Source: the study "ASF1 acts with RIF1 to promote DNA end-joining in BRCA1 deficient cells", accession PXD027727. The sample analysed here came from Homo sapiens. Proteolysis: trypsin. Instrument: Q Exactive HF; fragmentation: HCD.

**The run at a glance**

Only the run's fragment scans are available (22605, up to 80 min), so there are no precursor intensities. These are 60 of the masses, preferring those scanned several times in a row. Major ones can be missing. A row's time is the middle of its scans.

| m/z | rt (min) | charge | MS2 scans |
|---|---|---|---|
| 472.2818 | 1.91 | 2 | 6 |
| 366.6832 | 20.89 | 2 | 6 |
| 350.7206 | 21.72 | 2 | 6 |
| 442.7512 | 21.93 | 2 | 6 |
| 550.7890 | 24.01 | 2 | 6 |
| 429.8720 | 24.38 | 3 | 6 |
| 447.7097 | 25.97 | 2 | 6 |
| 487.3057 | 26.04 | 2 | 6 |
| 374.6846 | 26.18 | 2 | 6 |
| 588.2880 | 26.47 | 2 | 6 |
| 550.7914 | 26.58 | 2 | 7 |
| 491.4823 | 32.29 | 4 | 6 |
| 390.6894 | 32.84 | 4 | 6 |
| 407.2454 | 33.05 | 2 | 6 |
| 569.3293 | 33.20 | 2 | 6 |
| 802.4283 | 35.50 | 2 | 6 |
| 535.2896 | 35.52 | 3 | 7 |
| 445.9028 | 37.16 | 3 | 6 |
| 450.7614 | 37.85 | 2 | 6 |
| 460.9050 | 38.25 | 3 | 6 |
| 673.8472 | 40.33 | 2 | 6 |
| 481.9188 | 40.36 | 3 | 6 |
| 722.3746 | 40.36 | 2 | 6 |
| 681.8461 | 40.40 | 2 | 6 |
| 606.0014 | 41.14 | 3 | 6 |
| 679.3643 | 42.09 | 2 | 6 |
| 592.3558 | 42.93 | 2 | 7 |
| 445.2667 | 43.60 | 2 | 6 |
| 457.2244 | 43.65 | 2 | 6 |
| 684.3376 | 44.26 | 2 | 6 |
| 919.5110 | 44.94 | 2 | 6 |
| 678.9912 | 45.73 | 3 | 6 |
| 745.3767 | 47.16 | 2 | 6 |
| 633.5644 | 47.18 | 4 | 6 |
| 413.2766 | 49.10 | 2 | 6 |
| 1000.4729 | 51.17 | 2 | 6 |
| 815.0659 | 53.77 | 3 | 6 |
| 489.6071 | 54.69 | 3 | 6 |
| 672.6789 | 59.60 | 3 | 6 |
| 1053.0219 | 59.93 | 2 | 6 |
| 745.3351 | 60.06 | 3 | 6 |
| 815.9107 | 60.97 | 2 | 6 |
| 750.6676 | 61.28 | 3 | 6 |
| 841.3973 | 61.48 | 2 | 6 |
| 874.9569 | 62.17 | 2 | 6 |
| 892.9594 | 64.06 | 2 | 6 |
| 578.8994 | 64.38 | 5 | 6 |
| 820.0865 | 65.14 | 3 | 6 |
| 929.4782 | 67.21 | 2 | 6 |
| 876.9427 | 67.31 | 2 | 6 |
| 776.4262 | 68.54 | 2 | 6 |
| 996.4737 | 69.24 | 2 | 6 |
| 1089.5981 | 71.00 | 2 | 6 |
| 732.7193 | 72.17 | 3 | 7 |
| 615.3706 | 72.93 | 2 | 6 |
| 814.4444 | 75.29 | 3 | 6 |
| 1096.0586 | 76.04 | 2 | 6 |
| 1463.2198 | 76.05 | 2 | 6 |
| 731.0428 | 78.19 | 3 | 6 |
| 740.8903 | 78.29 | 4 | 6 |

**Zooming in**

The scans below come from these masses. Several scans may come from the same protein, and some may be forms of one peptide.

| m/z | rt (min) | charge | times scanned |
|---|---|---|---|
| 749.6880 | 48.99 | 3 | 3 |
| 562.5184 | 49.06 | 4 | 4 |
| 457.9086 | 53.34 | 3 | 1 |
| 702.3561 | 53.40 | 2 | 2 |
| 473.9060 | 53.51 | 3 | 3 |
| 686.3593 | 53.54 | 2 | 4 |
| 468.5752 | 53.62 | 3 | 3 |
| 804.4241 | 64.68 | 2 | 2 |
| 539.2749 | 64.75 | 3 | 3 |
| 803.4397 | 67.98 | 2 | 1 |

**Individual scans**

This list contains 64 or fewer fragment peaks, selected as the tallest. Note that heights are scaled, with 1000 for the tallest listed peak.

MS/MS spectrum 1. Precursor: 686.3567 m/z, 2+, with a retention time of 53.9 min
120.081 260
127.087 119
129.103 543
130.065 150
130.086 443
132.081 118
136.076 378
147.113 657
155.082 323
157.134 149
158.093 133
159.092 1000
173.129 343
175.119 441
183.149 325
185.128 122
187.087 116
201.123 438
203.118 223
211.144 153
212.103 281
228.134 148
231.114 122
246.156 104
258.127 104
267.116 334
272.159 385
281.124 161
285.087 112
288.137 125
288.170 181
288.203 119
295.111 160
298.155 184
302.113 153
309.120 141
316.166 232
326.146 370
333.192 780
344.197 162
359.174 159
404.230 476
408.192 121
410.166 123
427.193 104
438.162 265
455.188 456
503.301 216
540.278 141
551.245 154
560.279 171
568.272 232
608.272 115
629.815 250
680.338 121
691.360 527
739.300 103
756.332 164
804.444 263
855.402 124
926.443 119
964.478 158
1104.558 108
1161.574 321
What each peak is: 129.103: y1-H2O, 130.086: y1-NH3, 147.113: y1, 159.092: imm. W, 183.149: a2, 211.144: b2, 212.103: int(PGG), 288.137: int(GMV), 316.166: y2-NH3, 326.146: int(PGGN), 333.192: y2, 359.174: int(GMVA), 404.230: y3, 455.188: int(PGGNE), 503.301: y4, 540.278: a6, 551.245: b6-NH3, 568.272: b6, 629.815: y12^2, 691.360: y6, 804.444: y7, 1104.558: y10, 1161.574: y11
Peptide: LPGGNEIGMVAWK, almost certain, 99%

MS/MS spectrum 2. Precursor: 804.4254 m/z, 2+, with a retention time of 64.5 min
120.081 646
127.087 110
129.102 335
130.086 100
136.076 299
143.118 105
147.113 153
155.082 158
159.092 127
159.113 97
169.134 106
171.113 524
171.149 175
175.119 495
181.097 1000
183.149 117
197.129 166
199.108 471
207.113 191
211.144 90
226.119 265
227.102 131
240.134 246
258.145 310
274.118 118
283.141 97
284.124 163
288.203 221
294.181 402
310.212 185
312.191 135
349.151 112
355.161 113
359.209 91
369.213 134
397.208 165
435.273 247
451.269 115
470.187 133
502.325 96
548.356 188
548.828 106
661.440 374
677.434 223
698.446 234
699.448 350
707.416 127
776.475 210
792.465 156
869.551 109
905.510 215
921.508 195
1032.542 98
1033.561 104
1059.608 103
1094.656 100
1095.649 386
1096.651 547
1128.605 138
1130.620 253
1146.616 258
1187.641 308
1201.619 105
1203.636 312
What each peak is: 120.081: imm. F, 143.118: a2, 171.113: b2, 175.119: y1, 240.134: b3-H2O, 258.145: b3, 288.203: y2, 349.151: int(GSFG), 435.273: y3, 548.356: y4, 661.440: y5, 905.510: y7, 1033.561: y8, 1128.605: y9-H2O, 1146.616: y9, 1203.636: y10
Peptide: IGSFGP(+15.99)QEDLLFLR, more likely than not, 70%

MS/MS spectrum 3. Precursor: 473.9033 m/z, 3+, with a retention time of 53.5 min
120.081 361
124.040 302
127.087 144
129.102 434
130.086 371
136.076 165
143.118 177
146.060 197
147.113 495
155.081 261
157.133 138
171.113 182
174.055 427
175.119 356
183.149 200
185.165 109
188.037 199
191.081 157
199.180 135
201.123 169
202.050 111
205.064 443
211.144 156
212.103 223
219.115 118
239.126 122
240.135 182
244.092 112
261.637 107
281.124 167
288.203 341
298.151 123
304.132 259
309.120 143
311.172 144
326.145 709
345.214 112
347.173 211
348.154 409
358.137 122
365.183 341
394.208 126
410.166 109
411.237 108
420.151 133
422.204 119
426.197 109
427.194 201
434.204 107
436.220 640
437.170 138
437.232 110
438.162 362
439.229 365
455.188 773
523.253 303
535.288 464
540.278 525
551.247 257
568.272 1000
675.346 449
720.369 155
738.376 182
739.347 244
Against scan 1, the neutral mass is about 47.99 Da heavier. Shared peaks include scan 1's b2, b6 and y1. Shifted by that mass: that scan's y6 to 739.347.
What each peak is: 129.102: y1-H2O, 130.086: y1-NH3, 147.113: y1, 183.149: a2, 211.144: b2, 212.103: int(PGG), 304.132: int(GM(+15.99)V), 326.145: int(PGGN), 347.173: y2-H2O, 348.154: y2-NH3, 358.137: int(GGNE), 365.183: y2, 411.237: a5, 422.204: b5-NH3, 436.220: y3, 439.229: b5, 455.188: int(PGGNE), 535.288: y4, 540.278: a6, 551.247: b6-NH3, 568.272: b6, 675.346: y6-CH4SO, 720.369: b8-H2O, 738.376: b8, 739.347: y6
Peptide: LPGGNEIGM(+15.99)VAW(+31.99)K, highly likely, 90%

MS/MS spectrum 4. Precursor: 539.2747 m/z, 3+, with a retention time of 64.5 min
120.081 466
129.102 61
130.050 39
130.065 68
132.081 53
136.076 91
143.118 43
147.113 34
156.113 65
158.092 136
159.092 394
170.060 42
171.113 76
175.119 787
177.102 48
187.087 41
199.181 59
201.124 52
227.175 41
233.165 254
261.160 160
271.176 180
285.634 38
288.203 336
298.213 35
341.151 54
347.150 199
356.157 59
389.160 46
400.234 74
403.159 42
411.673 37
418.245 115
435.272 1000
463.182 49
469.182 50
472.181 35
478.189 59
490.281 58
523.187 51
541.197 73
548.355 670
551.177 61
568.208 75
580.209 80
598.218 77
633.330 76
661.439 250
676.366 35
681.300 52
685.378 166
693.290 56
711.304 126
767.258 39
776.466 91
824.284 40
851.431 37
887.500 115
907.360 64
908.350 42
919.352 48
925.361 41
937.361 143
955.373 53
What each peak is: 120.081: imm. F, 143.118: a2, 158.092: y1-NH3, 171.113: b2, 175.119: y1, 199.181: int(LL-CO), 227.175: int(LL), 233.165: int(LF-CO), 261.160: int(LF), 271.176: y2-NH3, 288.203: y2, 418.245: y3-NH3, 435.272: y3, 548.355: y4, 661.439: y5, 776.466: y6, 937.361: b9-H2O, 955.373: b9
Peptide: IGSFGPQEDLLFLR with an aluminium ion in place of three protons (+23.958 Da) (unlocalised), highly likely, 90%

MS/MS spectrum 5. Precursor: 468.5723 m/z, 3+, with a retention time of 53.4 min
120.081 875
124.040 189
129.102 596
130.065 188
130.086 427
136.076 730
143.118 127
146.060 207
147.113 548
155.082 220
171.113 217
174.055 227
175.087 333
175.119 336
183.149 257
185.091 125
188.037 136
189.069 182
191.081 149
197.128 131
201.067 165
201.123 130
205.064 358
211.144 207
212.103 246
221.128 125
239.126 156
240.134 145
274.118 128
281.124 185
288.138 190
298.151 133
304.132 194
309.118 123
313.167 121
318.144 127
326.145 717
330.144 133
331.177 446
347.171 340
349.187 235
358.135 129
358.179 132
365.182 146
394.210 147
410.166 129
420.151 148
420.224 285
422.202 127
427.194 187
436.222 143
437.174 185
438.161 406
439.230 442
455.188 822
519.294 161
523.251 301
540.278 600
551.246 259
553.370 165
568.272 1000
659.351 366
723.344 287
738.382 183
Relative to scan 3, this peptide measures about 15.99 Da lighter. The peaks in common include scan 3's b2, b5, b6, b8 and y1. Moved by the same mass: scan 3's y2 to 349.187, y3 to 420.224, y4 to 519.294, y6 to 723.344.
What each peak is: 129.102: y1-H2O, 130.086: y1-NH3, 147.113: y1, 183.149: a2, 211.144: b2, 212.103: int(PGG), 304.132: int(GM(+15.99)V), 326.145: int(PGGN), 331.177: y2-H2O, 349.187: y2, 358.135: int(GGNE), 420.224: y3, 422.202: b5-NH3, 439.230: b5, 455.188: int(PGGNE), 519.294: y4, 540.278: a6, 551.246: b6-NH3, 568.272: b6, 659.351: y6-CH4SO, 723.344: y6, 738.382: b8
Peptide: LPGGNEIGM(+15.99)VAW(+15.99)K, highly likely, 90%

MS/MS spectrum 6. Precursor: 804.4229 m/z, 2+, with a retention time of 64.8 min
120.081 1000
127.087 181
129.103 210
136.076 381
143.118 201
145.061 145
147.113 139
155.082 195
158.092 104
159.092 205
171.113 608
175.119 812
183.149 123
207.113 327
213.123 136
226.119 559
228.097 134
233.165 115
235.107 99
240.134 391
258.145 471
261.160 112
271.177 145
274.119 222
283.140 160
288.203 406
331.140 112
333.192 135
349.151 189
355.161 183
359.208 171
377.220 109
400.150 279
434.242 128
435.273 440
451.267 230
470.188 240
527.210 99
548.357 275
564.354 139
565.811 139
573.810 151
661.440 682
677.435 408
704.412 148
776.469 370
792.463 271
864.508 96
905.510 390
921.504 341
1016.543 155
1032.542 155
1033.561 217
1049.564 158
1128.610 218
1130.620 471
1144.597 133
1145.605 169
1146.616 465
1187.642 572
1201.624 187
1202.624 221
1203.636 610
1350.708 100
Compared with scan 4, this peptide measures about 7.97 Da lighter. The peaks in common include scan 4's b2, y1, y2, y3, y4, y5 and y6.
What each peak is: 120.081: imm. F, 143.118: a2, 145.061: int(GS), 158.092: y1-NH3, 171.113: b2, 175.119: y1, 207.113: int(SF-CO), 233.165: int(LF-CO), 235.107: int(SF), 240.134: b3-H2O, 258.145: b3, 261.160: int(LF), 271.177: y2-NH3, 288.203: y2, 349.151: int(GSFG), 435.273: y3, 548.357: y4, 573.810: y9^2, 661.440: y5, 776.469: y6, 905.510: y7, 1016.543: y8-NH3, 1033.561: y8, 1128.610: y9-H2O, 1146.616: y9, 1203.636: y10, 1350.708: y11
Peptide: IGSFGP(+15.99)QEDLLFLR, more likely than not, 65%

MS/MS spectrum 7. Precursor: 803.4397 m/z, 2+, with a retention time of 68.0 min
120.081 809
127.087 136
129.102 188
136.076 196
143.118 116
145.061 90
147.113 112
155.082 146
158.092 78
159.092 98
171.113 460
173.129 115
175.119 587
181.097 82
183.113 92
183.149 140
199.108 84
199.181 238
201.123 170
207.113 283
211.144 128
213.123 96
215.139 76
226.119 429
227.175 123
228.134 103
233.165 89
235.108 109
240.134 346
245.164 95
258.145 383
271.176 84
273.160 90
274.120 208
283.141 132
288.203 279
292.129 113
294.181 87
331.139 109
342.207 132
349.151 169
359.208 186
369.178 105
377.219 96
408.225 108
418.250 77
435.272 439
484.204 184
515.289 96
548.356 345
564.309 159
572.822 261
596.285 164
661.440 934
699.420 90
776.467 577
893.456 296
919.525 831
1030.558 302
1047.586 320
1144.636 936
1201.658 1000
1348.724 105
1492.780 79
Relative to scan 4, the neutral mass is about 9.94 Da lighter. The peaks in common include that scan's b2, y1, y2, y3, y4, y5 and y6.
What each peak is: 120.081: imm. F, 127.087: int(GP-CO), 143.118: a2, 145.061: int(GS), 155.082: int(GP), 158.092: y1-NH3, 171.113: b2, 175.119: y1, 199.181: int(LL-CO), 207.113: int(SF-CO), 226.119: int(PQ), 227.175: int(LL), 235.108: int(SF), 240.134: b3-H2O, 258.145: b3, 271.176: y2-NH3, 274.120: int(GSF-H2O), 283.141: int(GPQ), 288.203: y2, 292.129: int(GSF), 349.151: int(GSFG), 369.178: int(PQE(+14.02)), 418.250: y3-NH3, 435.272: y3, 484.204: int(PQE(+14.02)D), 515.289: y8-H2O^2, 548.356: y4, 564.309: y9-NH3^2, 572.822: y9^2, 661.440: y5, 776.467: y6, 919.525: y7, 1030.558: y8-NH3, 1047.586: y8, 1144.636: y9, 1201.658: y10, 1348.724: y11, 1492.780: y13
Peptide: IGSFGPQE(+14.02)DLLFLR, highly likely, 90%

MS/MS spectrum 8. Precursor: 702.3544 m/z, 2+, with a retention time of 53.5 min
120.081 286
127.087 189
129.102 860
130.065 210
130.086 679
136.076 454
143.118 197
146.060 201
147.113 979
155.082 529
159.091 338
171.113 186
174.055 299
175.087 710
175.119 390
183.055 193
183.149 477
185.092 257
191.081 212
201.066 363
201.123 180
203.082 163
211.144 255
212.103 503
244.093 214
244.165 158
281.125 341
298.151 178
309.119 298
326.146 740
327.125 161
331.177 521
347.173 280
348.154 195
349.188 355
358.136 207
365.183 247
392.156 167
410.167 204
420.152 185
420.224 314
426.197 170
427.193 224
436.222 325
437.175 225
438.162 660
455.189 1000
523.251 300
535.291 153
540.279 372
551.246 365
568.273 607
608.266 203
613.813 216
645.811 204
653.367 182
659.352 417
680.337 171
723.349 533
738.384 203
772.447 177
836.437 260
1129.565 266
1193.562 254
Relative to scan 3, the neutral mass is about 15.99 Da lighter. Recurring here: scan 3's b2, b6, b8, y1, y2, y3 and y4. Moved by the same mass: that scan's y6 to 723.349.
What each peak is: 129.102: y1-H2O, 130.086: y1-NH3, 147.113: y1, 159.091: imm. W, 183.149: a2, 211.144: b2, 212.103: int(PGG), 326.146: int(PGGN), 347.173: y2-H2O, 348.154: y2-NH3, 358.136: int(GGNE), 365.183: y2, 436.222: y3, 455.189: int(PGGNE), 535.291: y4, 540.279: a6, 551.246: b6-NH3, 568.273: b6, 645.811: y12^2, 723.349: y6, 738.384: b8, 836.437: y7, 1193.562: y11
Peptide: LPGGNEIGMVAW(+31.99)K, highly likely, 90%

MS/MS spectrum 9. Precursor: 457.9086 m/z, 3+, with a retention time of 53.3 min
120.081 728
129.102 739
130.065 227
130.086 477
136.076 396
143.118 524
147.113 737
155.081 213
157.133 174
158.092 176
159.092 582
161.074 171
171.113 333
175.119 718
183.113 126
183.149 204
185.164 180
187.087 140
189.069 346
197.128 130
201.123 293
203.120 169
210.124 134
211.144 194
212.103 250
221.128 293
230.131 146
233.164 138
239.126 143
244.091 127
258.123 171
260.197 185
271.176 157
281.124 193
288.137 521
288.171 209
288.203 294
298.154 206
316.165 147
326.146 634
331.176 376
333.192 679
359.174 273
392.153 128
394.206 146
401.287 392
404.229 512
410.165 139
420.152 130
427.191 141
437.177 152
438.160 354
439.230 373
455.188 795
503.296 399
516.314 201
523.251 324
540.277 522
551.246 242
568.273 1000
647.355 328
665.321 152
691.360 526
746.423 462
Same neutral mass as scan 1, in a different charge state. Shared peaks include scan 1's b2, b6, y1, y2, y3, y4 and y6.
What each peak is: 129.102: y1-H2O, 130.086: y1-NH3, 147.113: y1, 159.092: imm. W, 183.149: a2, 211.144: b2, 212.103: int(PGG), 288.137: int(GMV), 316.165: y2-NH3, 326.146: int(PGGN), 333.192: y2, 359.174: int(GMVA), 404.229: y3, 439.230: b5, 455.188: int(PGGNE), 503.296: y4, 540.277: a6, 551.246: b6-NH3, 568.273: b6, 691.360: y6
Peptide: LPGGNEIGMVAWK, almost certain, 99%

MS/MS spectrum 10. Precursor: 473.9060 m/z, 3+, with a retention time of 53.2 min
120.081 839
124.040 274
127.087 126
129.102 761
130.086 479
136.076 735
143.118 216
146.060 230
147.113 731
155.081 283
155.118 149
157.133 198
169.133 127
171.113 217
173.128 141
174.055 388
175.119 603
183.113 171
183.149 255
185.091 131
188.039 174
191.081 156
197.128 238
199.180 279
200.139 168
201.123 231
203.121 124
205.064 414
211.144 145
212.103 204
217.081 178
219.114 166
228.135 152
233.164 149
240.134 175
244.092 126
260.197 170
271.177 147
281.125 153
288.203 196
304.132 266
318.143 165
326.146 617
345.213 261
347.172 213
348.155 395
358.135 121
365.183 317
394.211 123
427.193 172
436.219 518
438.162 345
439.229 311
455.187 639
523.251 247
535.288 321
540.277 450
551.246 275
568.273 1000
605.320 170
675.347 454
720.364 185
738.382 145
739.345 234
Same precursor as scan 3 and at about the same time. Shared peaks include scan 3's b5, b6, b8, y1, y2, y3, y4 and y6.
What each peak is: 129.102: y1-H2O, 130.086: y1-NH3, 147.113: y1, 183.149: a2, 211.144: b2, 212.103: int(PGG), 304.132: int(GM(+15.99)V), 326.146: int(PGGN), 347.172: y2-H2O, 348.155: y2-NH3, 358.135: int(GGNE), 365.183: y2, 436.219: y3, 439.229: b5, 455.187: int(PGGNE), 535.288: y4, 540.277: a6, 551.246: b6-NH3, 568.273: b6, 675.347: y6-CH4SO, 720.364: b8-H2O, 738.382: b8, 739.345: y6
Peptide: LPGGNEIGM(+15.99)VAW(+31.99)K, highly likely, 90%

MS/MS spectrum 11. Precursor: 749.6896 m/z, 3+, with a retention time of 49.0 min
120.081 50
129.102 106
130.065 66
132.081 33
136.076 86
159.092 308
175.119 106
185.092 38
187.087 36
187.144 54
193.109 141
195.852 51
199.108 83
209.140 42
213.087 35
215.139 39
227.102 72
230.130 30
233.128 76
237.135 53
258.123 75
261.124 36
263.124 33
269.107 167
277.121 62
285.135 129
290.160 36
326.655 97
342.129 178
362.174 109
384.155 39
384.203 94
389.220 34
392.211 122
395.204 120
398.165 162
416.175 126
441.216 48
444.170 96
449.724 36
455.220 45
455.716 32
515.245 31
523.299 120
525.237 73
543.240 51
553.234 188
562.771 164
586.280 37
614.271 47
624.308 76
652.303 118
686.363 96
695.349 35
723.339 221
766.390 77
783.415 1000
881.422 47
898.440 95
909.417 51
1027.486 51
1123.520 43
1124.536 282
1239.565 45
What each peak is: 120.081: imm. F, 136.076: imm. Y, 159.092: imm. W, 175.119: y1, 185.092: int(DP-CO), 199.108: int(PE-CO), 209.140: int(HV-CO), 213.087: int(DP), 227.102: int(PE), 230.130: int(AW-CO), 233.128: int(PY-CO), 237.135: int(HV), 258.123: int(AW), 261.124: int(PY), 269.107: b2, 277.121: b4^2, 285.135: int(FH), 326.655: b5^2, 342.129: int(DPE), 362.174: b6^2, 384.203: int(FHV), 389.220: int(PYK), 392.211: y6^2, 395.204: y3, 398.165: b3-H2O, 416.175: b3, 441.216: y7-NH3^2, 449.724: y7^2, 515.245: int(MFHV), 523.299: y4, 525.237: a4, 553.234: b4, 562.771: y9^2, 624.308: a5, 652.303: b5, 686.363: y5, 695.349: a6, 723.339: b6, 766.390: y6-NH3, 783.415: y6, 881.422: y7-NH3, 898.440: y7, 909.417: b7, 1027.486: y8, 1123.520: b9, 1124.536: y9, 1239.565: y10
Peptide: HMFHVAWVDPEDPYKGYR, almost certain, 99%

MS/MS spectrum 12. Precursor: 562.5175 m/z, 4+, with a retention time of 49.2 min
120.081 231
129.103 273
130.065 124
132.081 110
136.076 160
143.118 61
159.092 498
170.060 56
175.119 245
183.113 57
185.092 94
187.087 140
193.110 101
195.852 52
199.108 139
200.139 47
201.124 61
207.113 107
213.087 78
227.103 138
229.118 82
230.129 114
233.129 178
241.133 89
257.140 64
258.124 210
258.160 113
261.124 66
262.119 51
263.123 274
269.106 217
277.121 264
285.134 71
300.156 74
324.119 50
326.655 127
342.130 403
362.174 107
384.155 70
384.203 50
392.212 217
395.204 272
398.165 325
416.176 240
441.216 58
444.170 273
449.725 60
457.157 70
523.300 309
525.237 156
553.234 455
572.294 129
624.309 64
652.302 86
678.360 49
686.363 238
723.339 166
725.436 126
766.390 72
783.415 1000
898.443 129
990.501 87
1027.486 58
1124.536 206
Same neutral mass as scan 11, at another charge and at about the same time. Shared peaks include that scan's y4, y5, y6, y6^2, y7, y7^2, y8 and y9.
What each peak is: 120.081: imm. F, 136.076: imm. Y, 159.092: imm. W, 175.119: y1, 185.092: int(DP-CO), 199.108: int(PE-CO), 213.087: int(DP), 227.103: int(PE), 230.129: int(AW-CO), 233.129: int(PY-CO), 257.140: int(FH-CO), 258.124: int(AW), 261.124: int(PY), 269.106: b2, 277.121: b4^2, 285.134: int(FH), 300.156: y7^3, 324.119: int(DPE-H2O), 326.655: b5^2, 342.130: int(DPE), 362.174: b6^2, 384.203: int(FHV), 392.212: y6^2, 395.204: y3, 398.165: b3-H2O, 416.176: b3, 441.216: y7-NH3^2, 449.725: y7^2, 457.157: int(DPED), 523.300: y4, 525.237: a4, 553.234: b4, 624.309: a5, 652.302: b5, 686.363: y5, 723.339: b6, 766.390: y6-NH3, 783.415: y6, 898.443: y7, 1027.486: y8, 1124.536: y9
Peptide: HMFHVAWVDPEDPYKGYR, almost certain, 99%

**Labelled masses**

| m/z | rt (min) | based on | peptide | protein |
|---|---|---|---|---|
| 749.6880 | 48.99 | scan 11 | HMFHVAWVDPEDPYKGYR | ACACA |
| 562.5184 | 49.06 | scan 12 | HMFHVAWVDPEDPYKGYR | ACACA |
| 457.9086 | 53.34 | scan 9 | LPGGNEIGMVAWK | ACACA |
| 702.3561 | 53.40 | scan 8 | LPGGNEIGMVAW(+31.99)K | ACACA |
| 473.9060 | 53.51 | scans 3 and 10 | LPGGNEIGM(+15.99)VAW(+31.99)K | ACACA |
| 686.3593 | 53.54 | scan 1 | LPGGNEIGMVAWK | ACACA |
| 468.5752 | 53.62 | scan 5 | LPGGNEIGM(+15.99)VAW(+15.99)K | ACACA |
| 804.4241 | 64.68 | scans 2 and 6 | IGSFGP(+15.99)QEDLLFLR (uncertain) | ACACA, if the peptide is right |
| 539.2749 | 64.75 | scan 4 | IGSFGPQEDLLFLR plus an aluminium ion in place of three protons (+23.958 Da), site not determined | ACACA |
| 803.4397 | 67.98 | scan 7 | IGSFGPQE(+14.02)DLLFLR | ACACA |

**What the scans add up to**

- Scans 1, 3, 4, 5, 7, 8, 9, 10, 11 and 12: 3 peptides of Acetyl-CoA carboxylase 1 (ACACA, Q13085). These scans cover residues 1651-1663, 1688-1701 and 1732-1749 of its 2346 residues. Scans 2 and 6 may belong here too.